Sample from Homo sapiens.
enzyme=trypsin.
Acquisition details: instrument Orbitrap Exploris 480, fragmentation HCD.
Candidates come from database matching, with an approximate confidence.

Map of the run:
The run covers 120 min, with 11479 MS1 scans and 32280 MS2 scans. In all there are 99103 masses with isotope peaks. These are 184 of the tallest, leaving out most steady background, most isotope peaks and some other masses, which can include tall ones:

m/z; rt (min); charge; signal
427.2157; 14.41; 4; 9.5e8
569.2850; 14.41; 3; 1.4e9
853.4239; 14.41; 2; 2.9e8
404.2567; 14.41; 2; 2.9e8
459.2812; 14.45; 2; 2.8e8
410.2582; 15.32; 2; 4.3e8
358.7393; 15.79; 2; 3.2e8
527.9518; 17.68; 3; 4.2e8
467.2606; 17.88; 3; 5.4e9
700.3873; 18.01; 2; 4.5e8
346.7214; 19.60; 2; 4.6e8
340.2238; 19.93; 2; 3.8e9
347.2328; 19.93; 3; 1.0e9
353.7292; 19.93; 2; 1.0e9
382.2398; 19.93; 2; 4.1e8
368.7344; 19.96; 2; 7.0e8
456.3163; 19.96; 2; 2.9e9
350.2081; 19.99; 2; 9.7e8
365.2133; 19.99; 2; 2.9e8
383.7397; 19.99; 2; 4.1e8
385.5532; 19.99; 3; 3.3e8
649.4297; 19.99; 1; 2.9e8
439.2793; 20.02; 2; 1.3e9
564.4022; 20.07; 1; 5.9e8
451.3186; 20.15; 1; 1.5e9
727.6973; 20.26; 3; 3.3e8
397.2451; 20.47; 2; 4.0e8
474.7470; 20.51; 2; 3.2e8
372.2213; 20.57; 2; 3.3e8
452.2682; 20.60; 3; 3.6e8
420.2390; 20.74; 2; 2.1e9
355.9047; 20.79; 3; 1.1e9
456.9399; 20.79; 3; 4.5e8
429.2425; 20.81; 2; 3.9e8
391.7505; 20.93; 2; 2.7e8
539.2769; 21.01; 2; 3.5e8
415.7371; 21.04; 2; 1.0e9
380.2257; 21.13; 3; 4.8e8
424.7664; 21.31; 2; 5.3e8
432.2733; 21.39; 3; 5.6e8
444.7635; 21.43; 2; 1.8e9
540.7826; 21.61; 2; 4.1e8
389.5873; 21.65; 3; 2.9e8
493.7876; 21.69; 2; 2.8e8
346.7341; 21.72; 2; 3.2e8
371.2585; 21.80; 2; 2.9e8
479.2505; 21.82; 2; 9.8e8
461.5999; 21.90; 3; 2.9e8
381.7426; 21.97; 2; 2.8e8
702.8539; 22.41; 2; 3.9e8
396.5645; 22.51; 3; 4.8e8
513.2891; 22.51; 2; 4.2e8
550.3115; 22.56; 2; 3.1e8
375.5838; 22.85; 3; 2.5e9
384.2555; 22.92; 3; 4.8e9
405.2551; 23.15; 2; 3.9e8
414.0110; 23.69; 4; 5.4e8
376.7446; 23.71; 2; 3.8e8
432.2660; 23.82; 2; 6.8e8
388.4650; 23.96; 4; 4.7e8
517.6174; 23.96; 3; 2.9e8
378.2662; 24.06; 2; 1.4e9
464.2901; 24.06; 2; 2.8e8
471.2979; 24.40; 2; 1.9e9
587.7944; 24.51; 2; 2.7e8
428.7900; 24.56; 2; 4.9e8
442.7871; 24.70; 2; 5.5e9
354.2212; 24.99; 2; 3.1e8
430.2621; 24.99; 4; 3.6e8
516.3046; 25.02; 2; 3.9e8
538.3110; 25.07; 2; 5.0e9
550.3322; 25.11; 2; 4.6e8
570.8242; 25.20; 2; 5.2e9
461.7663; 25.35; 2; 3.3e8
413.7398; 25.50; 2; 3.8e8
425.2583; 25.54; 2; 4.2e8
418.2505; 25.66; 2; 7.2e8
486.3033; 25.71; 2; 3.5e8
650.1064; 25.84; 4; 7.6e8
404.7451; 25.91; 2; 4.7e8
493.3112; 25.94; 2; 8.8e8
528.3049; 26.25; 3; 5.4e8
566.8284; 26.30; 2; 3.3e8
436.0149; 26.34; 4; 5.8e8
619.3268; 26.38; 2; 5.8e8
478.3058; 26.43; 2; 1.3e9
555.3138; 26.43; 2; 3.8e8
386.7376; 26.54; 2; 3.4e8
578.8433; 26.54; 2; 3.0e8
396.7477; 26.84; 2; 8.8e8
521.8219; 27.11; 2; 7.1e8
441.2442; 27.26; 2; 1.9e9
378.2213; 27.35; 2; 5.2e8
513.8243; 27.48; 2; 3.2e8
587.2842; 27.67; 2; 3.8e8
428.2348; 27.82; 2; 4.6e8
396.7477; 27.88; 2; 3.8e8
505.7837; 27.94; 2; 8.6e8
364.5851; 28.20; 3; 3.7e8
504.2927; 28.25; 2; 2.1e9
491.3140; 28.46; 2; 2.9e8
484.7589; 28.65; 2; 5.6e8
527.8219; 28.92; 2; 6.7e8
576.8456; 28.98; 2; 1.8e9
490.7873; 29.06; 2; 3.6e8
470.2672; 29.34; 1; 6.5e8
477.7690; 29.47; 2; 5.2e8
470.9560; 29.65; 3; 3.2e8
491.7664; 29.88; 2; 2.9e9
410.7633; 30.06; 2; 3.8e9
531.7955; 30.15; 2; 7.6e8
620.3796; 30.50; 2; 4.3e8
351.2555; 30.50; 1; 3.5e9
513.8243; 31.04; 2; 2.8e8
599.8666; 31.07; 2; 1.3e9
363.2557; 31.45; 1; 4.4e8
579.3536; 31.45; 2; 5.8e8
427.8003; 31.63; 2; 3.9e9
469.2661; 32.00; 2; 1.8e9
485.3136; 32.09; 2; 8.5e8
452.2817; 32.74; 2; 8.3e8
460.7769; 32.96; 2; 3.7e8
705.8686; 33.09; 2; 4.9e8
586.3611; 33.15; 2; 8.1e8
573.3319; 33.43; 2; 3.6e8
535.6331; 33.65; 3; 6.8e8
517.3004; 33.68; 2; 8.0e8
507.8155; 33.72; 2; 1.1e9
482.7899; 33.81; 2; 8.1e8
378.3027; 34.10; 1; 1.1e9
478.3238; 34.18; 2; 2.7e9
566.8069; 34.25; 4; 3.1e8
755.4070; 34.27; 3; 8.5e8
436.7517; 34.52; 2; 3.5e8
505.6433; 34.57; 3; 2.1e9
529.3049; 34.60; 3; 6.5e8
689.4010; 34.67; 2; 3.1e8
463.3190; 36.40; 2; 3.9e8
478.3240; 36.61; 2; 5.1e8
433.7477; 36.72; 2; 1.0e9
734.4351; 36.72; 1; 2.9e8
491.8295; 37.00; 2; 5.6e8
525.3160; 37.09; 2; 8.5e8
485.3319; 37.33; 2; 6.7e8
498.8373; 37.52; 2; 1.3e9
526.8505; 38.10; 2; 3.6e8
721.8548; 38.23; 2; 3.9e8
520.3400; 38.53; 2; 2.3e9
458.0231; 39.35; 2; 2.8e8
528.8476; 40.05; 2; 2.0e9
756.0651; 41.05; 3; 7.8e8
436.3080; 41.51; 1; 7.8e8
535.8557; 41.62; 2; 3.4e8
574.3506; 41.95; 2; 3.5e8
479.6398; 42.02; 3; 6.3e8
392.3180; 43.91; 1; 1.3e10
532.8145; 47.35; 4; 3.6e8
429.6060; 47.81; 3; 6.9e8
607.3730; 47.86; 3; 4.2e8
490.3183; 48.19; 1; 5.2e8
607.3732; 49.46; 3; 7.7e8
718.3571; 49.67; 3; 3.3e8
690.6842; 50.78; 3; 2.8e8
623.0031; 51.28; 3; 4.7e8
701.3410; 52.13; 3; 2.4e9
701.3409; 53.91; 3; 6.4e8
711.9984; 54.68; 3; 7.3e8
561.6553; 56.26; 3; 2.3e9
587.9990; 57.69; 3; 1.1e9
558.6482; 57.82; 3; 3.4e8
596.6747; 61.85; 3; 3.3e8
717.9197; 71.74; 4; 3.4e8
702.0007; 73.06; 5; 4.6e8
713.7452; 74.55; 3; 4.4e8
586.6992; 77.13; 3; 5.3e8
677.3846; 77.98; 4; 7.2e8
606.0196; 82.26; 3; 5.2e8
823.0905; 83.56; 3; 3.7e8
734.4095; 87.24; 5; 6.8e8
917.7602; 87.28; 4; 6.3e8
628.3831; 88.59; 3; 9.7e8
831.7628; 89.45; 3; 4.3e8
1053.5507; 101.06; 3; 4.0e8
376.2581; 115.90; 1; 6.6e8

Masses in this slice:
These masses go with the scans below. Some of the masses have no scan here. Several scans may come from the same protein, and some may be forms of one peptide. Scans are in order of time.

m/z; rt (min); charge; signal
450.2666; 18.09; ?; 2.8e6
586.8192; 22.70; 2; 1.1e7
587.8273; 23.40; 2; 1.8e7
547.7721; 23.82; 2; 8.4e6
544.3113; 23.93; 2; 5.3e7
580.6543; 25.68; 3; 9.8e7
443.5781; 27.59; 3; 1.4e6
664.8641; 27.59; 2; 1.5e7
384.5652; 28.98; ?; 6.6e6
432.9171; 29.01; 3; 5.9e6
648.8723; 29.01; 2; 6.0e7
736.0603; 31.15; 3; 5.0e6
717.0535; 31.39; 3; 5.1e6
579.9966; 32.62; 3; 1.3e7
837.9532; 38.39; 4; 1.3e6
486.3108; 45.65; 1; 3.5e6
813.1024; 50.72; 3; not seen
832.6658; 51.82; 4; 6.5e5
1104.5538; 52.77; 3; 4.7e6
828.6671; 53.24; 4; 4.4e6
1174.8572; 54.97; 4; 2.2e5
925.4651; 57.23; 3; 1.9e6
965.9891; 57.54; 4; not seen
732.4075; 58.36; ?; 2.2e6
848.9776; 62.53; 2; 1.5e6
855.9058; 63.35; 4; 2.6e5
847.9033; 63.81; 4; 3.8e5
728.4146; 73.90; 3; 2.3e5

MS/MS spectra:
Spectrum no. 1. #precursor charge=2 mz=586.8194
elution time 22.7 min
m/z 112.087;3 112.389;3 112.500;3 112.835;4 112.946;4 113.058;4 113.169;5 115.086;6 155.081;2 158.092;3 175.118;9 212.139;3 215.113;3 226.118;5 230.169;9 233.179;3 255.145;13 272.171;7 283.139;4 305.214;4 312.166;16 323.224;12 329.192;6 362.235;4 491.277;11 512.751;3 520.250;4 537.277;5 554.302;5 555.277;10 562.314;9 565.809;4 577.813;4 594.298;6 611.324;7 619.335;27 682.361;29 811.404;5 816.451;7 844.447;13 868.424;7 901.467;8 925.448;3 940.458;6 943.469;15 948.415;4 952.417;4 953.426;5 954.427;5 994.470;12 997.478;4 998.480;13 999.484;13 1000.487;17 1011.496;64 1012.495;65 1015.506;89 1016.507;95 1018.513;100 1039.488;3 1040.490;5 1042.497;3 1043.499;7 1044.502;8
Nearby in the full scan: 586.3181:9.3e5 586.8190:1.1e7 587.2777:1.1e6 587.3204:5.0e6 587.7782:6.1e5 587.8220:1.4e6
Interpreted peaks: y7 = 682.361, b4 = 619.335, y3-NH3 = 312.166, y2-NH3 = 255.145, b6 = 844.447, b2 = 491.277, y1 = 175.118, b3 = 562.314, b7 = 901.467, y6 = 611.324, y2 = 272.171, a6 = 816.451, y6-NH3 = 594.298, y3 = 329.192, y5-NH3 = 537.277, y5 = 554.302, int(AGP) = 226.118, y8 = 811.404, b1 = 362.235, whole tag = 305.214, int(GPQ) = 283.139, parent-H2O++ = 577.813, y1-NH3 = 158.092, Imm-R-NH3 = 112.087
Peptide: [TMTpro]-GEAGPQGPR
Certainty: near certain
Protein: Collagen alpha-1(I) chain (COL1A1, P02452)

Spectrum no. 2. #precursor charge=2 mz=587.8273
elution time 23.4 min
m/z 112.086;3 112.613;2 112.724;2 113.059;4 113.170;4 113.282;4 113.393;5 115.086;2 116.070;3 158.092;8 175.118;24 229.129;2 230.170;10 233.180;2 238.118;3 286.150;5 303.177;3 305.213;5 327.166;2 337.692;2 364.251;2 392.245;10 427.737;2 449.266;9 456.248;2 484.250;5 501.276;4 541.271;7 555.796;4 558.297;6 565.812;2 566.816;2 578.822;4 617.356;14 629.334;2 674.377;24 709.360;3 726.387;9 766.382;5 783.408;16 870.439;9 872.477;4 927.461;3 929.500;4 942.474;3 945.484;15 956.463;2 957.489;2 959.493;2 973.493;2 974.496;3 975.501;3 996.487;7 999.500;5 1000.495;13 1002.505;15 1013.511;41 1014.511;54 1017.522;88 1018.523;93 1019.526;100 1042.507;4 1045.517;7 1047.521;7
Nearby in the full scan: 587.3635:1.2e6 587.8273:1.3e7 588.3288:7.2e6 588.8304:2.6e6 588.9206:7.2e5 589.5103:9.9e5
Interpreted peaks: y1 = 175.118, b5 = 674.377, y9 = 783.408, b4 = 617.356, b1 = 392.245, y8 = 726.387, b2 = 449.266, y1-NH3 = 158.092, y6-NH3 = 541.271, y6 = 558.297, y3-NH3 = 286.150, y5-NH3 = 484.250, whole tag = 305.213, y9-NH3 = 766.382, y5 = 501.276, parent-H2O++ = 578.822, b8 = 929.500, b7 = 872.477, y3 = 303.177, Imm-R-NH3 = 112.086, y8-NH3 = 709.360, a1 = 364.251, y2-NH3 = 229.129, int(AGPT) = 327.166, y7 = 629.334
Peptide: [TMTpro]-SGPAGPTGAR
Certainty: near certain
Protein: Collagen alpha-1(I) chain (COL1A1, P02452)

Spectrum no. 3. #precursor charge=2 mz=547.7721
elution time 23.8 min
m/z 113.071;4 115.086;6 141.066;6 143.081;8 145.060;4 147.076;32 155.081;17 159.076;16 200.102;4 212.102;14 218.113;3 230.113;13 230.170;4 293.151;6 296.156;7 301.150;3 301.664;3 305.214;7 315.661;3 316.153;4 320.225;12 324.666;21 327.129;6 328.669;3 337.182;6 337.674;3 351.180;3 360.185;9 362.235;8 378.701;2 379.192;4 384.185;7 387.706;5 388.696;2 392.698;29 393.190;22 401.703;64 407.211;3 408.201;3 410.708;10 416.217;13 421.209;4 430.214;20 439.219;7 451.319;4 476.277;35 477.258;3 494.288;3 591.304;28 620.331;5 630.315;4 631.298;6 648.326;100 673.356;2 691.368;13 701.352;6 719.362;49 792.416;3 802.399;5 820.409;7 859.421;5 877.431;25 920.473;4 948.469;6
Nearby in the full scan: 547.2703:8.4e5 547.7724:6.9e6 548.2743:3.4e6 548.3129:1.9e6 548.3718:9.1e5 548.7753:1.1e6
Interpreted peaks: b4 = 648.326, b5 = 719.362, b2 = 476.277, y2 = 147.076, b3 = 591.304, b7 = 877.431, int(TG) = 159.076, int(GAT-H2O) = 212.102, int(GAT) = 230.113, a5 = 691.368, int(AA) = 143.081, b1 = 362.235, whole tag = 305.214, b6 = 820.409, b5-H2O = 701.352, int(AA-CO) = 115.086, b4-NH3 = 631.298, int(TG-H2O) = 141.066, b8 = 948.469, a4 = 620.331, b7-H2O = 859.421, b6-H2O = 802.399, a8 = 920.473, b4-H2O = 630.315, y3-H2O = 200.102, int(ATGA) = 301.150, a6 = 792.416, y3 = 218.113
Peptide: [TMTpro]-GNDGATGAAG
Certainty: near certain
Protein: Collagen alpha-1(I) chain (COL1A1, P02452)

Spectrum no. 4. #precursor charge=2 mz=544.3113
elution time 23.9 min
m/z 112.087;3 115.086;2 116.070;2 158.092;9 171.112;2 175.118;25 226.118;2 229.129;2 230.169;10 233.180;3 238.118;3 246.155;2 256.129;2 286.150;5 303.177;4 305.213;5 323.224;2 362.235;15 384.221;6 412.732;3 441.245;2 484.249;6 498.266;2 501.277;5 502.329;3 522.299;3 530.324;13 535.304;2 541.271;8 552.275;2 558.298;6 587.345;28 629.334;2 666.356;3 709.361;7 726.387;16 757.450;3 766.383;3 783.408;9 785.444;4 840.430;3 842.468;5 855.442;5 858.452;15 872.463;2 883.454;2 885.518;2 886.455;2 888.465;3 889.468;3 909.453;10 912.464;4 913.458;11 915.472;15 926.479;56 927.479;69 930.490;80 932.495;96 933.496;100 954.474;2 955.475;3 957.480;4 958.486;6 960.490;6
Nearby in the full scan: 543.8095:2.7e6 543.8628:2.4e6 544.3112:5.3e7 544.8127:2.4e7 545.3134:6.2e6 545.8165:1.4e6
Relative to scan 2, the neutral mass is about 87.03 Da lighter. Shared peaks include that scan's y1, y3, y5, y6, y7 and y8. Moved by the same mass: scan 2's b2 to 362.235 (b1 here), b4 to 530.324 (b3 here), b5 to 587.345 (b4 here), b7 to 785.444 (b6 here), b8 to 842.468 (b7 here).
Interpreted peaks: b4 = 587.345, y1 = 175.118, y8 = 726.387, b1 = 362.235, b3 = 530.324, y1-NH3 = 158.092, y6-NH3 = 541.271, y8-NH3 = 709.361, y6 = 558.298, y5-NH3 = 484.249, y3-NH3 = 286.150, b7 = 842.468, whole tag = 305.213, y5 = 501.277, b6 = 785.444, y3 = 303.177, Imm-R-NH3 = 112.087, int(GPT-H2O) = 238.118, a3 = 502.329, a6 = 757.450, int(GPT) = 256.129, y2-NH3 = 229.129, y7 = 629.334, int(PAG) = 226.118, parent-H2O++ = 535.304, y2 = 246.155
Peptide: [TMTpro]-GPAGPTGAR
Certainty: near certain
Protein: Collagen alpha-1(I) chain (COL1A1, P02452)

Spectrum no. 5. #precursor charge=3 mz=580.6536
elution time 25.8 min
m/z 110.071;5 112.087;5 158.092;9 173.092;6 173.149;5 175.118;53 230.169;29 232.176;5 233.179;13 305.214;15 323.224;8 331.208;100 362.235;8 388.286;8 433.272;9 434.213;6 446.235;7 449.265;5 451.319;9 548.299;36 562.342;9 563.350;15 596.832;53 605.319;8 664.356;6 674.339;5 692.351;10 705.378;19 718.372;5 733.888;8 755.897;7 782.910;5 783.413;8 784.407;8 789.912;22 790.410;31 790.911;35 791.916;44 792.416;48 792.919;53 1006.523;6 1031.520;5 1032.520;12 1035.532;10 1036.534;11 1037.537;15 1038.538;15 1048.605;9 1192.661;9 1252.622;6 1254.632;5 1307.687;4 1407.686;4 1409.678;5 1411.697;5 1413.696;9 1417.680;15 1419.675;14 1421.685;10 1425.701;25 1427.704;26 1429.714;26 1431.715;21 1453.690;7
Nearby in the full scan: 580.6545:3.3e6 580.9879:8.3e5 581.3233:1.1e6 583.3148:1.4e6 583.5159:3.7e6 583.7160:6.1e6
Interpreted peaks: y3 = 331.208, y1 = 175.118, y9++ = 596.832, b3 = 548.299, b9++ = 705.378, whole tag = 305.214, b5 = 692.351, y9 = 1192.661, y7 = 1048.605, b2 = 433.272, y1-NH3 = 158.092, b4 = 605.319, b1 = 362.235, b10++ = 733.888, y4 = 446.235, a5 = 664.356, b5-H2O = 674.339, Imm-R-NH3 = 112.087, y10 = 1307.687
Peptide: [TMTpro]-GADGSP[Oxidation]GK[TMTpro]DGVR
Certainty: likely
Protein: Collagen alpha-1(I) chain (COL1A1, P02452), if the peptide is right

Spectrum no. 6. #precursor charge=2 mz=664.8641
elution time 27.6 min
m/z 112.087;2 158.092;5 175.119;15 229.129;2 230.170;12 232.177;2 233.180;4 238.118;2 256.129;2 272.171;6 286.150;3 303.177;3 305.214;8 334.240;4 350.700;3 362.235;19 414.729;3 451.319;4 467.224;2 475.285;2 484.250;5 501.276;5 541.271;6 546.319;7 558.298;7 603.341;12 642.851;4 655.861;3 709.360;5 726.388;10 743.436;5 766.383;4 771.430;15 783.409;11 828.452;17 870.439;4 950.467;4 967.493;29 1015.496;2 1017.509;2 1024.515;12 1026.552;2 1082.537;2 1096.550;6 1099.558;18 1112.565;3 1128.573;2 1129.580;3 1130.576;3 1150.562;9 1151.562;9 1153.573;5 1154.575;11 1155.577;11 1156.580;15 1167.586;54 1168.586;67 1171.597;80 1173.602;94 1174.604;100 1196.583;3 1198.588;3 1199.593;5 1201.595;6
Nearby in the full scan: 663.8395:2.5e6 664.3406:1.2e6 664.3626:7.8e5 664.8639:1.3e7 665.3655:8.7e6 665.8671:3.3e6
Against scan 2, this peptide measures about 154.07 Da heavier. Recurring here: that scan's y1, y3, y5, y6, y8 and y9. Shifted by that mass: that scan's b1 to 546.319 (b3 here), b2 to 603.341 (b4 here), b4 to 771.430 (b6 here), b5 to 828.452 (b7 here), b7 to 1026.552 (b9 here).
Interpreted peaks: y11 = 967.493, b1 = 362.235, b7 = 828.452, b6 = 771.430, y1 = 175.119, b4 = 603.341, y9 = 783.409, y8 = 726.388, whole tag = 305.214, y6 = 558.298, b3 = 546.319, y6-NH3 = 541.271, a6 = 743.436, y5 = 501.276, y1-NH3 = 158.092, y11++ = 484.250, y8-NH3 = 709.360, y11-NH3 = 950.467, y9-NH3 = 766.383, y10 = 870.439, a1 = 334.240, parent-H2O++ = 655.861, y3 = 303.177, y3-NH3 = 286.150, Imm-R-NH3 = 112.087, b9 = 1026.552, int(GPT) = 256.129, int(PSGPAG) = 467.224, y2-NH3 = 229.129, int(GPT-H2O) = 238.118
Peptide: [TMTpro]-GPSGPAGPTGAR
Certainty: near certain
Protein: Collagen alpha-1(I) chain (COL1A1, P02452)

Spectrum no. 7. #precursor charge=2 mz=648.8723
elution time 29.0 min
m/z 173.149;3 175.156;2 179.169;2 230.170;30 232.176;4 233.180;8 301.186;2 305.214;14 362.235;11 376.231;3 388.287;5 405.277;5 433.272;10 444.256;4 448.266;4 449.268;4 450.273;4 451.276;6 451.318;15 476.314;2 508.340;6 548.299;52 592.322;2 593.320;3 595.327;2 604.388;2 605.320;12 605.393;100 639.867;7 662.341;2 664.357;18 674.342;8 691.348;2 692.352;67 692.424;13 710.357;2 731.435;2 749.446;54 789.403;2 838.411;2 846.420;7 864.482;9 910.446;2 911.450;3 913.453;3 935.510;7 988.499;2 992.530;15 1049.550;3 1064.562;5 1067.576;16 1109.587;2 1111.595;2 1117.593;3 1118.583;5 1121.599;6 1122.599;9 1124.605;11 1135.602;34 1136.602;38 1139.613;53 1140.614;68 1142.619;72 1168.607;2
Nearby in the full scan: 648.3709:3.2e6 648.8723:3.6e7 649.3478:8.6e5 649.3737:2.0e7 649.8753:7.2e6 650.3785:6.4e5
Interpreted peaks: y3 = 605.393, b5 = 692.352, y5 = 749.446, b3 = 548.299, a5 = 664.357, y1 = 451.318, whole tag = 305.214, y4 = 692.424, b4 = 605.320, b1 = 362.235, b2 = 433.272, b5-H2O = 674.342, parent-H2O++ = 639.867, y7 = 935.510, b7 = 846.420, y2 = 508.340, a2 = 405.277, y5-H2O = 731.435, b6 = 789.403
Peptide: [TMTpro]-GADGSPGK[TMTpro]
Certainty: near certain
Protein: Collagen alpha-1(I) chain (COL1A1, P02452)

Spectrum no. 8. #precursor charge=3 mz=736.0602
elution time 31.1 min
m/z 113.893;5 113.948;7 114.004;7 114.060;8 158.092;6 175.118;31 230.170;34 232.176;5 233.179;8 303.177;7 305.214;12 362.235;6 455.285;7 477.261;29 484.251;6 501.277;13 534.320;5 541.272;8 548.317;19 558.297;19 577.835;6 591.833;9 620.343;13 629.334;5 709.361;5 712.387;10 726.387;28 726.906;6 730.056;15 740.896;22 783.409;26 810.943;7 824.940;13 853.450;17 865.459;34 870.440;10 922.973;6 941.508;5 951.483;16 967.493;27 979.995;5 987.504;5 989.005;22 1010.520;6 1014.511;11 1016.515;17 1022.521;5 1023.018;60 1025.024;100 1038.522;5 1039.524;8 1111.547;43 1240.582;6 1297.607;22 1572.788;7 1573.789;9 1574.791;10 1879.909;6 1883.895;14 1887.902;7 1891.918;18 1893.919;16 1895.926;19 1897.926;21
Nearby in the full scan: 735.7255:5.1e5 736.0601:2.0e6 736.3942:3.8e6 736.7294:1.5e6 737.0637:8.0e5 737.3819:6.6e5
Against scan 6, the neutral mass is about 877.45 Da heavier. The peaks in common include scan 6's y3, y5, y6, y8, y9, y10, y11 and y11++.
Interpreted peaks: y13 = 1111.547, y16++ = 865.459, y1 = 175.118, b2 = 477.261, y8 = 726.387, y11 = 967.493, y9 = 783.409, b10++ = 740.896, y15 = 1297.607, y6 = 558.297, b5++ = 548.317, b13++ = 853.450, parent-H2O+++ = 730.056, b7++ = 620.343, b12++ = 824.940, y5 = 501.277, whole tag = 305.214, b9++ = 712.387, y10 = 870.440, b6++ = 591.833, y6-NH3 = 541.272, y3 = 303.177, b3++ = 455.285, y1-NH3 = 158.092, b1 = 362.235, y11++ = 484.251, y14 = 1240.582, y17++ = 922.973, y8-NH3 = 709.361, y7 = 629.334
Peptide: [TMTpro]-GDK[TMTpro]GESGPSGPAGPTGAR
Certainty: near certain
Protein: Collagen alpha-1(I) chain (COL1A1, P02452)

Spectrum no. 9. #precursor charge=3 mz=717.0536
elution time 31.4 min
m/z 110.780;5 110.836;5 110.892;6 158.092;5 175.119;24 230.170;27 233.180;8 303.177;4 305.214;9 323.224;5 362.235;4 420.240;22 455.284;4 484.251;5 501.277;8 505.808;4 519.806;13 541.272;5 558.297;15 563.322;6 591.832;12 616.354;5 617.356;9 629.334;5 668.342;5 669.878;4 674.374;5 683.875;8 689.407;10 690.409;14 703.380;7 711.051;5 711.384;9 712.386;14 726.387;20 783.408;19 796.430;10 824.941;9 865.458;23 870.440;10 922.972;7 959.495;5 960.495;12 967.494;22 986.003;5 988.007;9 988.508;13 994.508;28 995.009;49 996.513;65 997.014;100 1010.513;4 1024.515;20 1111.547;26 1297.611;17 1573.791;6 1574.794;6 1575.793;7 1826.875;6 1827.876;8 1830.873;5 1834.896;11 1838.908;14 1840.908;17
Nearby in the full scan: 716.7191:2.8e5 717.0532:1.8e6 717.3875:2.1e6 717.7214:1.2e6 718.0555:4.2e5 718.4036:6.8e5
Compared with scan 8, this peptide measures about 57.02 Da lighter. The peaks in common include scan 8's y8, y9, y10, y11, y11++, y13, y15 and y16++. Shifted by that mass, divided by the ion's charge: scan 8's b2 to 420.240 (b1 here), b5++ to 519.806 (b4++ here), b6++ to 563.322 (b5++ here), b7++ to 591.832 (b6++ here), b9++ to 683.875 (b8++ here).
Interpreted peaks: y13 = 1111.547, y1 = 175.119, y16++ = 865.458, b1 = 420.240, y11 = 967.494, y12 = 1024.515, y8 = 726.387, y9 = 783.408, y15 = 1297.611, y6 = 558.297, b9++ = 712.386, b4++ = 519.806, b6++ = 591.832, y10 = 870.440, b11++ = 796.430, whole tag = 305.214, b12++ = 824.941, parent-H2O+++ M+1 = 711.384, b8++ = 683.875, y5 = 501.277, b9-H2O++ = 703.380, b5++ = 563.322, y7 = 629.334, y11++ = 484.251, y6-NH3 = 541.272, y1-NH3 = 158.092, parent-H2O+++ = 711.051, y3 = 303.177, b3++ = 455.284
Peptide: [TMTpro]-DK[TMTpro]GESGPSGPAGPTGAR
Certainty: near certain
Protein: Collagen alpha-1(I) chain (COL1A1, P02452)

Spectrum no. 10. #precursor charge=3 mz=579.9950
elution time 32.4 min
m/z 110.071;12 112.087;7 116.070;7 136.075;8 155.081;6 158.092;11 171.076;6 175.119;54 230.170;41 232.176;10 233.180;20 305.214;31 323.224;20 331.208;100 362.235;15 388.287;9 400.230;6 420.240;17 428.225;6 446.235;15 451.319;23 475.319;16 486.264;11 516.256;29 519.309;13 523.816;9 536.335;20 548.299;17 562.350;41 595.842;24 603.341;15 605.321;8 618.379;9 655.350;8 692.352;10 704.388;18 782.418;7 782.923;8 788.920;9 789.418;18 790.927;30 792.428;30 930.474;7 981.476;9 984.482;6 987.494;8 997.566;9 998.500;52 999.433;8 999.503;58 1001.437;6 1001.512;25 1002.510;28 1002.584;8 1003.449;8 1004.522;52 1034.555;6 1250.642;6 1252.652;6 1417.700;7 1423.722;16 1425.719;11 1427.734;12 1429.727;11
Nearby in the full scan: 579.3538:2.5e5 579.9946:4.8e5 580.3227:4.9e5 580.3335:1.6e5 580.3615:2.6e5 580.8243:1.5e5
Interpreted peaks: no ion series assigned
Peptide: unknown

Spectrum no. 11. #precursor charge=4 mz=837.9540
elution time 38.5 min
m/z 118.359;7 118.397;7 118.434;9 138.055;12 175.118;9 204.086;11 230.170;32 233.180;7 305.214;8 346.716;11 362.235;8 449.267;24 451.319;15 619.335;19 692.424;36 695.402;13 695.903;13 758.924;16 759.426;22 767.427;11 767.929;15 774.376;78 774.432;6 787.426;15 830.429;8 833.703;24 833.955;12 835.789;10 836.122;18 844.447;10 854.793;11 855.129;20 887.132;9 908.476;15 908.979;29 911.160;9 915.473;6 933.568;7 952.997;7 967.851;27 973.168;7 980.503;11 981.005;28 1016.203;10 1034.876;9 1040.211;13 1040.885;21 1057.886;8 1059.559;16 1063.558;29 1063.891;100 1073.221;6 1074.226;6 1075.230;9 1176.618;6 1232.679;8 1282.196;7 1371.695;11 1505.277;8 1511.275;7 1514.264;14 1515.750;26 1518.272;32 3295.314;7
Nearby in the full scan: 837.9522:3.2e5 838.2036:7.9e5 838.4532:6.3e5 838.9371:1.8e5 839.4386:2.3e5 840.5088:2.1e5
Interpreted peaks: y4 = 692.424, y16++ M+1 = 908.979, b16++ = 981.005, b2 = 449.267, parent-NH3++++ = 833.703, a6 = 759.426, y21+++ M+1 = 855.129, b4 = 619.335, y20+++ M+1 = 836.122, y13++ = 758.924, b11++ M+1 = 767.929, y1 = 451.319, b6 = 787.426, y16++ = 908.476, b9++ M+1 = 695.903, b9++ = 695.402, parent-NH3++++ M+1 = 833.955, y18++ = 980.503, b11++ = 767.427, y4++ = 346.716, y21+++ = 854.793, b7 = 844.447, y20+++ = 835.789, y10 = 1232.679, whole tag = 305.214, b1 = 362.235, y7 = 933.568
Peptide: [TMTpro]-GSP[Oxidation]GPAGP[Oxidation]K[TMTpro]GSP[Oxidation]GEAGRP[Oxidation]GEAGLP[Oxidation]GAK[TMTpro]
Certainty: likely
Protein: Collagen alpha-1(I) chain (COL1A1, P02452), if the peptide is right

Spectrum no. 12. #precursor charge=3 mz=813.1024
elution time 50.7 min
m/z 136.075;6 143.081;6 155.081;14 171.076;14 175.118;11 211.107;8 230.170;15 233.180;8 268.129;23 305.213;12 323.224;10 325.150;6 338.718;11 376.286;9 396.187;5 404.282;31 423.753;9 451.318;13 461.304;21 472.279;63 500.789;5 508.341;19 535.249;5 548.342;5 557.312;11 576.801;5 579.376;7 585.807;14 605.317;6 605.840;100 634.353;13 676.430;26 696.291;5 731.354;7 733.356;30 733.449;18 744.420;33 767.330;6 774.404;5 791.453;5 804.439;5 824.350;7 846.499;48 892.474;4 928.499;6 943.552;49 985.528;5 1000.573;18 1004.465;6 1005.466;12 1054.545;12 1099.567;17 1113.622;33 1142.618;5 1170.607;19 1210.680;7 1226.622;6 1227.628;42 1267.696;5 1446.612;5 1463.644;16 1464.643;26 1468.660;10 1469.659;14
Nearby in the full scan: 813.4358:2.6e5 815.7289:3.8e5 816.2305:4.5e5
Interpreted peaks: y10++ = 605.840, y7++ = 472.279, y7 = 943.552, y6 = 846.499, b11 = 1227.628, b5 = 744.420, y9 = 1113.622, b1 = 404.282, y4 = 676.430, int(P[Oxidation]GP) = 268.129, b2 = 461.304, y2 = 508.341, b10 = 1170.607, y8 = 1000.573, y5 = 733.449, b9 = 1099.567, int(GP[Oxidation]) = 171.076, int(GP) = 155.081, y11++ = 634.353, y1 = 451.318, whole tag = 305.213, y4++ = 338.718, y9++ = 557.312, a1 = 376.286, y6++ = 423.753, int(PP[Oxidation]) = 211.107, y3 = 579.376, y10 = 1210.680, int(GPP[Oxidation]G) = 325.150, b7 = 928.499, int(GP[Oxidation]-CO) = 143.081, b8 = 985.528, int(P[Oxidation]GPAG) = 396.187, int(PP[Oxidation]GPP[Oxidation]G) = 535.249, y11 = 1267.696, a10 = 1142.618, y8++ = 500.789
Peptide: [TMTpro]-VGP[Oxidation]P[Oxidation]GPSGNAGPP[Oxidation]GPP[Oxidation]GPAGK[TMTpro]
Certainty: likely
Protein: Collagen alpha-1(I) chain (COL1A1, P02452), if the peptide is right

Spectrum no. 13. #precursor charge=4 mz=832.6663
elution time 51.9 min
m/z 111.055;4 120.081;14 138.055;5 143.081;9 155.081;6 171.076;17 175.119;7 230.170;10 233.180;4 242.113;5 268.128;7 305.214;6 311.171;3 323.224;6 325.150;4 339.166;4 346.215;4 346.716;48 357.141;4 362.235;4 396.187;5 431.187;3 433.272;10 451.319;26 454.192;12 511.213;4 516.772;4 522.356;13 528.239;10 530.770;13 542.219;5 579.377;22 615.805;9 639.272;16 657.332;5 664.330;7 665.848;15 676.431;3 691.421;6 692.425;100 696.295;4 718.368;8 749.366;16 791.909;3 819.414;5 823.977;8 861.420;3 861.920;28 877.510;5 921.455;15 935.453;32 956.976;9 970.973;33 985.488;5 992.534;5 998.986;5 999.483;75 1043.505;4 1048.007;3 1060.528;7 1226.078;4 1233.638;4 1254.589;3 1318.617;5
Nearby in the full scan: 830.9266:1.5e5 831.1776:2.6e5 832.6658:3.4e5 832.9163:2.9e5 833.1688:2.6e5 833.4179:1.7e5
Interpreted peaks: y4 = 692.425, b19++ = 999.483, y4++ = 346.716, b18++ = 970.973, b17++ = 935.453, b16++ = 861.920, y1 = 451.319, y3 = 579.377, int(P[Oxidation]G) = 171.076, b13++ = 749.366, y11++ = 665.848, Imm-F = 120.081, b8++ = 530.770, y2 = 522.356, int(PP[Oxidation]GAD) = 454.192, b2 = 433.272, int(P[Oxidation]G-CO) = 143.081, b10++ = 615.805, b5 = 718.368, int(P[Oxidation]GP) = 268.128, b11++ = 664.330, b8 = 1060.528, whole tag = 305.214, int(GP) = 155.081, y11-NH3++ = 657.332, b26++ = 1318.617, int(QP[Oxidation]) = 242.113, int(P[Oxidation]GPAG) = 396.187, y6 = 877.510, y7 = 992.534, int(P[Oxidation]GADGQ) = 542.219, int(P[Oxidation]GPA) = 339.166, y10 = 1233.638, b1 = 362.235, int(PP[Oxidation]GADG) = 511.213, b24++ = 1226.078, b8-NH3 = 1043.505, int(GPP[Oxidation]G) = 325.150, int(AP[Oxidation]GD) = 357.141, b25++ = 1254.589, b20++ = 1048.007
Peptide: [TMTpro]-GAP[Oxidation]GDRGEP[Oxidation]GPP[Oxidation]GPAGFAGPP[Oxidation]GADGQP[Oxidation]GAK[TMTpro]
Certainty: likely
Protein: Collagen alpha-1(I) chain (COL1A1, P02452), if the peptide is right

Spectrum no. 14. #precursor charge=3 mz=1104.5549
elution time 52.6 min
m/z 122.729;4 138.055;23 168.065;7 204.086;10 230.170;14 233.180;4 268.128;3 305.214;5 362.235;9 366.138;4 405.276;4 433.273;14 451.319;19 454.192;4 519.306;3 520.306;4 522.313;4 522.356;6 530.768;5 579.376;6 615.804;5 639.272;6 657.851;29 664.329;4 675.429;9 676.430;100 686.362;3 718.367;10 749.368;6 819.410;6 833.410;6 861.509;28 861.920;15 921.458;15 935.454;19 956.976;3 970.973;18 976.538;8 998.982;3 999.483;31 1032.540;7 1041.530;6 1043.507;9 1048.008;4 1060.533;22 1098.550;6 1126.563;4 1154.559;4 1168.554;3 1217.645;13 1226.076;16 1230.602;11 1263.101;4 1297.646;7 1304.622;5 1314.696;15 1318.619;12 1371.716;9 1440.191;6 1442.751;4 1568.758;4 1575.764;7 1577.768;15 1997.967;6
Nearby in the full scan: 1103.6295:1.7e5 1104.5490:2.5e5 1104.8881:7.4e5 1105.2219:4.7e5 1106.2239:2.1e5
Interpreted peaks: y4 = 676.430, b19++ = 999.483, y11++ = 657.851, y6 = 861.509, b8 = 1060.533, y1 = 451.319, b17++ = 935.454, b18++ = 970.973, b24++ = 1226.076, b16++ = 861.920, y11 = 1314.696, b2 = 433.273, y10 = 1217.645, b26++ = 1318.619, b10 = 1230.602, b5 = 718.367, y12 = 1371.716, b8-NH3 = 1043.507, b1 = 362.235, y7 = 976.538, y25++ = 1297.646, a8 = 1032.540, b13++ = 749.368, y3 = 579.376, b19 = 1997.967, parent-H2O+++ = 1098.550, y28++ = 1440.191, y2 = 522.356, b15++ = 833.410, y20++ = 1041.530, whole tag = 305.214, b8++ = 530.768, b10++ = 615.804, b20++ = 1048.008, y22++ = 1126.563, y13 = 1442.751, int(PP[Oxidation]GAD) = 454.192, b11++ = 664.329, a2 = 405.276, int(P[Oxidation]GP) = 268.128, b23++ = 1168.554, y12++ = 686.362
Peptide: [TMTpro]-GAP[Oxidation]GDRGEP[Oxidation]GPP[Oxidation]GPAGFAGPP[Oxidation]GADGQPGAK[TMTpro]
Certainty: likely
Protein: Collagen alpha-1(I) chain (COL1A1, P02452), if the peptide is right

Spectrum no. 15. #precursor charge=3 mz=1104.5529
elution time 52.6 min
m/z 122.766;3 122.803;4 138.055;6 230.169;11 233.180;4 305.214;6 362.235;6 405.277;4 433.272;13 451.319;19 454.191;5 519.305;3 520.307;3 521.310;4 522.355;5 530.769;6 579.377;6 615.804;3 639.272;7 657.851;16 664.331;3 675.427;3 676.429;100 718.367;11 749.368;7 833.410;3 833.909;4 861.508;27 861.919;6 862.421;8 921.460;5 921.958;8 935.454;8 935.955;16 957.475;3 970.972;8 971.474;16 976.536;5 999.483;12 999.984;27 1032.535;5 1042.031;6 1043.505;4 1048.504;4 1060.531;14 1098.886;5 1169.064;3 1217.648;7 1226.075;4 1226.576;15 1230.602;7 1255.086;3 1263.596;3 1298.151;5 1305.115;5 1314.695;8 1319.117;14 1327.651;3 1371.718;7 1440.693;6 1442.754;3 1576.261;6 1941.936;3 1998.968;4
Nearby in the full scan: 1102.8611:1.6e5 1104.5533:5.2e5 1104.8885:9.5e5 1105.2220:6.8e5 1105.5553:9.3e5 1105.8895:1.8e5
Interpreted peaks: y4 = 676.429, y6 = 861.508, b19++ M+1 = 999.984, y1 = 451.319, y11++ = 657.851, b17++ M+1 = 935.955, b18++ M+1 = 971.474, b8 = 1060.531, b2 = 433.272, b19++ = 999.483, b5 = 718.367, y11 = 1314.695, b18++ = 970.972, b16++ M+1 = 862.421, b17++ = 935.454, y10 = 1217.648, y12 = 1371.718, b10 = 1230.602, b13++ = 749.368, b16++ = 861.919, whole tag = 305.214, b1 = 362.235, y3 = 579.377, b12 = 1440.693, b8++ = 530.769, y7 = 976.536, y2 = 522.355, parent-NH3+++ = 1098.886, int(PP[Oxidation]GAD) = 454.191, a8 = 1032.535, b24++ = 1226.075, b8-NH3 = 1043.505, b15++ M+1 = 833.909, a2 = 405.277, b15++ = 833.410, b10++ = 615.804, b11++ = 664.331, y13 = 1442.754, b11 = 1327.651
Peptide: [TMTpro]-GAP[Oxidation]GDRGEP[Oxidation]GPP[Oxidation]GPAGFAGPP[Oxidation]GADGQPGAK[TMTpro]
Certainty: likely
Protein: Collagen alpha-1(I) chain (COL1A1, P02452), if the peptide is right

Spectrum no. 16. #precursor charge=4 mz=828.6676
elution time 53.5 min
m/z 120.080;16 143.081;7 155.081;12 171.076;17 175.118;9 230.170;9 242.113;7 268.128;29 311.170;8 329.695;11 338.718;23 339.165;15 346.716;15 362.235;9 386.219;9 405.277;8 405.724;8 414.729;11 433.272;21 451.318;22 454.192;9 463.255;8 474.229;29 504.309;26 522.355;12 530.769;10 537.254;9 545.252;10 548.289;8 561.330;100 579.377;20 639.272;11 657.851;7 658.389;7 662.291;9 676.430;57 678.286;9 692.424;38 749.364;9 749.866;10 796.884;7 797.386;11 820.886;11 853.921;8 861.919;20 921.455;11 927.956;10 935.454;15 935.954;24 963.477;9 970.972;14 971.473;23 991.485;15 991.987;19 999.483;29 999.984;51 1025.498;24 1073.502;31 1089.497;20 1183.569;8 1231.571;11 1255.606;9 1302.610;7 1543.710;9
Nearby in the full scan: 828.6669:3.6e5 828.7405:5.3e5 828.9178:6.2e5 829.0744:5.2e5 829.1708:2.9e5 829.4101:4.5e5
Interpreted peaks: y4 = 676.430, b19++ M+1 = 999.984, int(P[Oxidation]GP) = 268.128, b19++ = 999.483, b17++ M+1 = 935.954, b18++ M+1 = 971.473, y4++ = 338.718, y1 = 451.318, b2 = 433.272, y3 = 579.377, b16++ = 861.919, Imm-F = 120.080, int(P[Oxidation]GPA) = 339.165, b17++ = 935.454, b18++ = 970.972, y2 = 522.355, b8++ = 530.769, b13++ M+1 = 749.866, int(PP[Oxidation]GAD) = 454.192, b13++ = 749.364, b1 = 362.235, a2 = 405.277, y11++ = 657.851, int(AP[Oxidation]G) = 242.113
Peptide: [TMTpro]-GAP[Oxidation]GDRGEP[Oxidation]GPP[Oxidation]GPAGFAGPP[Oxidation]GADGQPGAK[TMTpro]
Certainty: long shot
Lower-ranked matches: [TMTpro]-GAP[Oxidation]GDRGEP[Oxidation]GPP[Oxidation]GPAGFAGPPGADGQP[Oxidation]GAK[TMTpro] - long shot
The peaks do not settle the modification site.
Protein: Collagen alpha-1(I) chain (COL1A1, P02452), if the peptide is right

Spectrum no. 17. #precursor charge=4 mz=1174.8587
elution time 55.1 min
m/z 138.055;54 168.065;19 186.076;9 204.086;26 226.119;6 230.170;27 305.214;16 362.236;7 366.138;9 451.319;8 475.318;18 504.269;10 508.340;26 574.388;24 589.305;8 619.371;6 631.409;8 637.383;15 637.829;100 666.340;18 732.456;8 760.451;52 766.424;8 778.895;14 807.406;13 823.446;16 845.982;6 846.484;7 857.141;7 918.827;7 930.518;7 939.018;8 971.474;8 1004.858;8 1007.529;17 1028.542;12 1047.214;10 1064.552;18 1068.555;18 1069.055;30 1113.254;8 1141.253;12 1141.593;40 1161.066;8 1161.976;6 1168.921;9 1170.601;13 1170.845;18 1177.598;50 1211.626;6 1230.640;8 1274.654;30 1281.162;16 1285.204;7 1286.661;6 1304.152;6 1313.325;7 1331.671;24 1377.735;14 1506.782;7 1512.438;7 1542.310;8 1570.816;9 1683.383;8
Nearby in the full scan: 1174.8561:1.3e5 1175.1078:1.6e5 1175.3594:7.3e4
Interpreted peaks: y10++ = 637.829, y9 = 1177.598, b28+++ = 1141.593, y10 = 1274.654, y2 = 508.340, y11 = 1331.671, y11++ = 666.340, parent-NH3++++ M+1 = 1170.845, y8 = 1064.552, y7 = 1007.529, whole tag = 305.214, y5 = 823.446, y3 = 637.383, parent-NH3++++ = 1170.601, y7++ = 504.269, y1 = 451.319, y9++ = 589.305, y4 = 766.424, b27++ = 1683.383, b31+++ = 1230.640, b1 = 362.236, b30+++ = 1211.626, y3-H2O = 619.371
Peptide: [TMTpro]-GNSGEP[Oxidation]GAP[Oxidation]GSK[TMTpro]GDTGAK[TMTpro]GEP[Oxidation]GP[Oxidation]VGVQGPP[Oxidation]GP[Oxidation]AGEEGK[TMTpro]
Certainty: long shot
Protein: Collagen alpha-1(I) chain (COL1A1, P02452), if the peptide is right

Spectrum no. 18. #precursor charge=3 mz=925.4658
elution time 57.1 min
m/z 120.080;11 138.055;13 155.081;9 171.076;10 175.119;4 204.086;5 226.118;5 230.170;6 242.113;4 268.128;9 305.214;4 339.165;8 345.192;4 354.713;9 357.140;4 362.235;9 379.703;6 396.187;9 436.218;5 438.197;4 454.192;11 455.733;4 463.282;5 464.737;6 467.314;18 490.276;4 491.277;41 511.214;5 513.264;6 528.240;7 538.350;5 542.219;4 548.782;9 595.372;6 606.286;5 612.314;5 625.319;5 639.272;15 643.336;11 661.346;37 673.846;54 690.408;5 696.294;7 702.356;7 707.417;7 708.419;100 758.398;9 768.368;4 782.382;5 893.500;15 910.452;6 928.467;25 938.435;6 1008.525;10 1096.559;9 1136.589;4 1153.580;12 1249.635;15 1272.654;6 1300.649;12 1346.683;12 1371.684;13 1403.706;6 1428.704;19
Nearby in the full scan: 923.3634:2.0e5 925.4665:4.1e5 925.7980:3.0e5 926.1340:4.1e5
Interpreted peaks: no ion series assigned
Peptide: none found

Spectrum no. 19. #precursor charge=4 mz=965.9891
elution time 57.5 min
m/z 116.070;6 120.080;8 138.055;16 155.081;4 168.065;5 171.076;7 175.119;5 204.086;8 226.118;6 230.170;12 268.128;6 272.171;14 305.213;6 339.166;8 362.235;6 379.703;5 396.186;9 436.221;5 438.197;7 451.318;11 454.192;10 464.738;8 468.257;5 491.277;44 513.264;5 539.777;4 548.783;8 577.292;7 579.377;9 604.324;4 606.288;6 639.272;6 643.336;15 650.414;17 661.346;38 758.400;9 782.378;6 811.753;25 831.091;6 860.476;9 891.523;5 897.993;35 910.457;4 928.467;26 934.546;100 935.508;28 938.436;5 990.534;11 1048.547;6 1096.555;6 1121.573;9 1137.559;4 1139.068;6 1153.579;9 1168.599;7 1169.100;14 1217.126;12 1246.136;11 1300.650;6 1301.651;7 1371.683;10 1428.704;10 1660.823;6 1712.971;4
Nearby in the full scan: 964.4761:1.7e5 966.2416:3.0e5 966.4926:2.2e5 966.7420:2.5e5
Interpreted peaks: b2 = 491.277, b4 = 661.346, y13++ = 897.993, y7 = 935.508, b7 = 928.467, y20+++ = 811.753, y4 = 650.414, b4-H2O = 643.336, y19++ M+1 = 1169.100, y20++ = 1217.126, y15++ = 990.534, y1 = 451.318, b13 = 1428.704, int(PP[Oxidation]GAD) = 454.192, b12 = 1371.683, int(P[Oxidation]GAK[TMTpro]GE) = 860.476, b5 = 758.400, b10 = 1153.579, y3 = 579.377, int(P[Oxidation]GPAG) = 396.186, y9 = 1121.573, Imm-F = 120.080, int(P[Oxidation]GPA) = 339.166, int(P[Oxidation]G) = 171.076, int(P[Oxidation]GPP[Oxidation]G) = 438.197, y19++ = 1168.599, b11 M+1 = 1301.651, int(P[Oxidation]GP) = 268.128, whole tag = 305.213, b11 = 1300.650, b9 = 1096.555, int(GPA) = 226.118, b1 = 362.235, int(PP[Oxidation]GPA) = 436.221, y7++ = 468.257, int(GP) = 155.081, b3 = 604.324, b7-H2O = 910.457
Peptide: [TMTpro]-GEP[Oxidation]GPP[Oxidation]GPAGFAGPP[Oxidation]GADGQP[Oxidation]GAK[TMTpro]GEP[Oxidation]GDAGAK[TMTpro]
Certainty: likely
Protein: Collagen alpha-1(I) chain (COL1A1, P02452), if the peptide is right

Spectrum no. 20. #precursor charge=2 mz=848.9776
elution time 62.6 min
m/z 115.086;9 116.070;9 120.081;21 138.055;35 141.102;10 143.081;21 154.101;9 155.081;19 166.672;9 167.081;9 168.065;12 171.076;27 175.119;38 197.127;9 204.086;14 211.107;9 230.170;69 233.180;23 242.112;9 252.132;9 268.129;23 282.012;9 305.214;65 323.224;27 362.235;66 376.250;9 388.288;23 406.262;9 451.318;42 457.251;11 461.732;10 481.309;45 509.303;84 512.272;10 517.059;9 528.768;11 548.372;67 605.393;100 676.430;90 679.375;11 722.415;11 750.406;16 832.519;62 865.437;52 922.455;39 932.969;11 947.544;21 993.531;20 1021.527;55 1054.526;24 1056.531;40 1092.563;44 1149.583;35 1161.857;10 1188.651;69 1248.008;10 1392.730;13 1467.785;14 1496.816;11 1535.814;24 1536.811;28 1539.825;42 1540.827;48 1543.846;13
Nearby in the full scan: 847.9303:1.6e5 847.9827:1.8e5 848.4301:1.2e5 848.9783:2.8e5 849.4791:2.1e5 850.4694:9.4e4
Interpreted peaks: y3 = 605.393, y4 = 676.430, b2 = 509.303, y10 = 1188.651, y2 = 548.372, b1 = 362.235, whole tag = 305.214, y6 = 832.519, b8 = 1021.527, b6 = 865.437, a2 = 481.309, b9 = 1092.563, y1 = 451.318, b7 = 922.455, b10 = 1149.583, int(P[Oxidation]G) = 171.076, Imm-F = 120.081, int(P[Oxidation]G-CO) = 143.081, y7 = 947.544, a8 = 993.531, int(GP) = 155.081, b5 = 750.406, b4 = 679.375, a5 = 722.415, int(P[Oxidation]GA) = 242.112
Peptide: [TMTpro]-GFP[Oxidation]GADGVAGPK[TMTpro]
Certainty: likely
Protein: Collagen alpha-1(I) chain (COL1A1, P02452), if the peptide is right

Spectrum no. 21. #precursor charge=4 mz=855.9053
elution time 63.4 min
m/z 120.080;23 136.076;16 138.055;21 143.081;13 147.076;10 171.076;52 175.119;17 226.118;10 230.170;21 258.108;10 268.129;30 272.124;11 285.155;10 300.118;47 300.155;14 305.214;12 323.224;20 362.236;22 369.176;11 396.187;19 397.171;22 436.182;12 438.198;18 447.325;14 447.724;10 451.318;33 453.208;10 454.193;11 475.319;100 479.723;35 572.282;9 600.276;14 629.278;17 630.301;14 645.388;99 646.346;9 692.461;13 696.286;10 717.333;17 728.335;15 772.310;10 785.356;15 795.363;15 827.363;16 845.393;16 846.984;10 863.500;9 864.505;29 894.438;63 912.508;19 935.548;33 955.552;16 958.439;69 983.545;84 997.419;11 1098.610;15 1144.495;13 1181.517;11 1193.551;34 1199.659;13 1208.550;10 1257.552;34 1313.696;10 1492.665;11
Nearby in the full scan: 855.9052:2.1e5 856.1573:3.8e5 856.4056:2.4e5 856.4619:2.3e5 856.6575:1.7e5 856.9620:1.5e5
Interpreted peaks: b2 = 475.319, b4 = 645.388, b8 = 983.545, y10 = 958.439, y10-CH4SO = 894.438, int(P[Oxidation]G) = 171.076, int(P[Oxidation]GE) = 300.118, y10++ = 479.723, y13-CH4SO = 1193.551, y13 = 1257.552, int(P[Oxidation]GP) = 268.129, Imm-F = 120.080, b1 = 362.236, int(PP[Oxidation]GE) = 397.171, int(P[Oxidation]GPQ) = 396.187, b7 = 912.508, int(P[Oxidation]GPP[Oxidation]G) = 438.198, y1 = 175.119, y7 = 717.333, y13++ = 629.278, y17++ = 827.363, a8 = 955.552, y9 = 845.393, y17-CH4SO++ = 795.363, a2 = 447.325, y6 = 630.301, int(P[Oxidation]GPQGF) = 600.276, y12 = 1144.495, int(P[Oxidation]G-CO) = 143.081, whole tag = 305.214, y16-CH4SO = 1492.665, y10-CH4SO++ = 447.724, int(PQ) = 226.118, int(P[Oxidation]GPQG) = 453.208
Peptide: [TMTpro]-GLP[Oxidation]GPP[Oxidation]GAP[Oxidation]GPQGFQGPP[Oxidation]GEP[Oxidation]GEP[Oxidation]GASGPM[Oxidation]GPR
Certainty: long shot
Protein: Collagen alpha-1(I) chain (COL1A1, P02452), if the peptide is right

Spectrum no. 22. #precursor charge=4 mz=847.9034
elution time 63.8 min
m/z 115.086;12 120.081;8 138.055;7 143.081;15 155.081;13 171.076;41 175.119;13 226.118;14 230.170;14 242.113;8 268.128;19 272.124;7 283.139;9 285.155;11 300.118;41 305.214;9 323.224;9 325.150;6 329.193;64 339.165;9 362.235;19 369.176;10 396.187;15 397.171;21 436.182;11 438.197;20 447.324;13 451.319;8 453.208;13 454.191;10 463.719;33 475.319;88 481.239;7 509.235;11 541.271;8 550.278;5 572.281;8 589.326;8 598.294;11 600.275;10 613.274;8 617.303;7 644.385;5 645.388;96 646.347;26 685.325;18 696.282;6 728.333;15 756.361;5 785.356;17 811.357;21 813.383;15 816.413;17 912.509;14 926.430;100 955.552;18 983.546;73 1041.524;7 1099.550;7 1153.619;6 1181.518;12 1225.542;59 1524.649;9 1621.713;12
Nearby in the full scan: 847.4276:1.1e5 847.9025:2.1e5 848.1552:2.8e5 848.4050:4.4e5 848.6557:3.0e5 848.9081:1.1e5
Interpreted peaks: b4 = 645.388, b2 = 475.319, b8 = 983.546, y3 = 329.193, int(P[Oxidation]GE) = 300.118, int(P[Oxidation]G) = 171.076, int(PP[Oxidation]GE) = 397.171, int(P[Oxidation]GPP[Oxidation]G) = 438.197, b1 = 362.235, int(P[Oxidation]GP) = 268.128, a8 = 955.552, int(P[Oxidation]GPQ) = 396.187, int(P[Oxidation]G-CO) = 143.081, int(PQ) = 226.118, b7 = 912.509, a2 = 447.324, y1 = 175.119, int(P[Oxidation]GPQG) = 453.208, int(GP) = 155.081, y17 = 1621.713, int(P[Oxidation]GPP[Oxidation]GA) = 509.235, int(P[Oxidation]GEPG) = 454.191, int(P[Oxidation]GPQGF) = 600.275, int(PP[Oxidation]GA) = 339.165, whole tag = 305.214, int(GPQ) = 283.139, int(P[Oxidation]GA) = 242.113, Imm-F = 120.081, int(GPP[Oxidation]G) = 325.150, b10 = 1153.619
Peptide: [TMTpro]-GLP[Oxidation]GPP[Oxidation]GAP[Oxidation]GPQGFQGPP[Oxidation]GEP[Oxidation]GEPGASGPMGPR
Certainty: long shot
Lower-ranked matches: [TMTpro]-GLP[Oxidation]GPP[Oxidation]GAP[Oxidation]GPQGFQGPP[Oxidation]GEPGEP[Oxidation]GASGPMGPR - long shot
The peaks do not settle the modification site.
Protein: Collagen alpha-1(I) chain (COL1A1, P02452), if the peptide is right

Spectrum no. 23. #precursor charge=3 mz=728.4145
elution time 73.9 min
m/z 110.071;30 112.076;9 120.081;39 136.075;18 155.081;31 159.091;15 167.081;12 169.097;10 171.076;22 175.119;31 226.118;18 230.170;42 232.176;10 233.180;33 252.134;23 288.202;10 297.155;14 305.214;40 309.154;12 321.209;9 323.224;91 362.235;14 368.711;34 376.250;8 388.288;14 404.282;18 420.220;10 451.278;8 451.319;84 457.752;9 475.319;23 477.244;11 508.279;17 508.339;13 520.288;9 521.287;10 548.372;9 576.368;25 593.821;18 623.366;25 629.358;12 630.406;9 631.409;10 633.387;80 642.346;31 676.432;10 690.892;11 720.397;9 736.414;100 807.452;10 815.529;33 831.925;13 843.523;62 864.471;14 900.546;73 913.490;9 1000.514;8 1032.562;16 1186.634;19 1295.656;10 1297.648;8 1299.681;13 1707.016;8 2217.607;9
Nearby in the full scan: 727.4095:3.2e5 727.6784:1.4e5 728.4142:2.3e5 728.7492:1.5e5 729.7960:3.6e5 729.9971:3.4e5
Interpreted peaks: y4 = 736.414, y1 = 451.319, b4 = 633.387, b7 = 900.546, b6 = 843.523, whole tag = 305.214, y4++ = 368.711, a6 = 815.529, int(GP) = 155.081, y11++ = 642.346, b3 = 576.368, y3 = 623.366, b2 = 475.319, int(GPP) = 252.134, int(P[Oxidation]G) = 171.076, y10 = 1186.634, int(GPA) = 226.118, y10++ = 593.821, y8 = 1032.562, b1 = 362.235, y6 = 864.471, int(PAGA) = 297.155, int(GPPG) = 309.154, int(PPGPAG) = 477.244, y5 = 807.452, int(PPGPA) = 420.220, int(PA) = 169.097, a3 = 548.372
Peptide: [TMTpro]-GLTGPIGPPGPAGAP[Oxidation]GDK[TMTpro]
Certainty: very likely
Protein: Collagen alpha-1(I) chain (COL1A1, P02452)

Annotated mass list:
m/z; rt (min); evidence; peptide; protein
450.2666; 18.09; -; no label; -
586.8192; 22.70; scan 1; [TMTpro]-GEAGPQGPR; COL1A1
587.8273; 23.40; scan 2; [TMTpro]-SGPAGPTGAR; COL1A1
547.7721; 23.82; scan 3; [TMTpro]-GNDGATGAAG; COL1A1
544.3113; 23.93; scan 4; [TMTpro]-GPAGPTGAR; COL1A1
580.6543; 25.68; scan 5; [TMTpro]-GADGSP[Oxidation]GK[TMTpro]DGVR (uncertain); COL1A1, if the peptide is right
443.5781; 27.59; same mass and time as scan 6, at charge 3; [TMTpro]-GPSGPAGPTGAR; COL1A1
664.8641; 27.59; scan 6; [TMTpro]-GPSGPAGPTGAR; COL1A1
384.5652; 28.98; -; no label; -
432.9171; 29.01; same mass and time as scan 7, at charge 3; [TMTpro]-GADGSPGK[TMTpro]; COL1A1
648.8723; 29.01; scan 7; [TMTpro]-GADGSPGK[TMTpro]; COL1A1
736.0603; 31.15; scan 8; [TMTpro]-GDK[TMTpro]GESGPSGPAGPTGAR; COL1A1
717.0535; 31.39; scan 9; [TMTpro]-DK[TMTpro]GESGPSGPAGPTGAR; COL1A1
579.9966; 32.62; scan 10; no label; -
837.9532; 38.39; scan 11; [TMTpro]-GSP[Oxidation]GPAGP[Oxidation]K[TMTpro]GSP[Oxidation]GEAGRP[Oxidation]GEAGLP[Oxidation]GAK[TMTpro] (uncertain); COL1A1, if the peptide is right
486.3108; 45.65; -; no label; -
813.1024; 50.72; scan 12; [TMTpro]-VGP[Oxidation]P[Oxidation]GPSGNAGPP[Oxidation]GPP[Oxidation]GPAGK[TMTpro] (uncertain); COL1A1, if the peptide is right
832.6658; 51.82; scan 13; [TMTpro]-GAP[Oxidation]GDRGEP[Oxidation]GPP[Oxidation]GPAGFAGPP[Oxidation]GADGQP[Oxidation]GAK[TMTpro] (uncertain); COL1A1, if the peptide is right
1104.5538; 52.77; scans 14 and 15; [TMTpro]-GAP[Oxidation]GDRGEP[Oxidation]GPP[Oxidation]GPAGFAGPP[Oxidation]GADGQPGAK[TMTpro] (uncertain); COL1A1, if the peptide is right
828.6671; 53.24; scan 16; [TMTpro]-GAP[Oxidation]GDRGEP[Oxidation]GPP[Oxidation]GPAGFAGPP[Oxidation]GADGQPGAK[TMTpro] (only a guess); COL1A1, if the peptide is right
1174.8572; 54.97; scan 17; [TMTpro]-GNSGEP[Oxidation]GAP[Oxidation]GSK[TMTpro]GDTGAK[TMTpro]GEP[Oxidation]GP[Oxidation]VGVQGPP[Oxidation]GP[Oxidation]AGEEGK[TMTpro] (only a guess); COL1A1, if the peptide is right
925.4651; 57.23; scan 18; no label; -
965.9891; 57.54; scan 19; [TMTpro]-GEP[Oxidation]GPP[Oxidation]GPAGFAGPP[Oxidation]GADGQP[Oxidation]GAK[TMTpro]GEP[Oxidation]GDAGAK[TMTpro] (uncertain); COL1A1, if the peptide is right
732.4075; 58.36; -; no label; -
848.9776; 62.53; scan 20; [TMTpro]-GFP[Oxidation]GADGVAGPK[TMTpro] (uncertain); COL1A1, if the peptide is right
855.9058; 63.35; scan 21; [TMTpro]-GLP[Oxidation]GPP[Oxidation]GAP[Oxidation]GPQGFQGPP[Oxidation]GEP[Oxidation]GEP[Oxidation]GASGPM[Oxidation]GPR (only a guess); COL1A1, if the peptide is right
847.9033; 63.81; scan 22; [TMTpro]-GLP[Oxidation]GPP[Oxidation]GAP[Oxidation]GPQGFQGPP[Oxidation]GEP[Oxidation]GEPGASGPMGPR (only a guess); COL1A1, if the peptide is right
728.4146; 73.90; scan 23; [TMTpro]-GLTGPIGPPGPAGAP[Oxidation]GDK[TMTpro]; COL1A1

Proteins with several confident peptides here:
- Scans 1, 2, 3, 4, 6, 7, 8, 9 and 23: 9 peptides of Collagen alpha-1(I) chain (COL1A1, P02452). These scans cover residues 323-332, 353-361, 752-759 and 764-796 of its 1464 residues. Scans 5, 11, 12, 13, 14, 15, 16, 17, 19, 20, 21 and 22 may belong here too.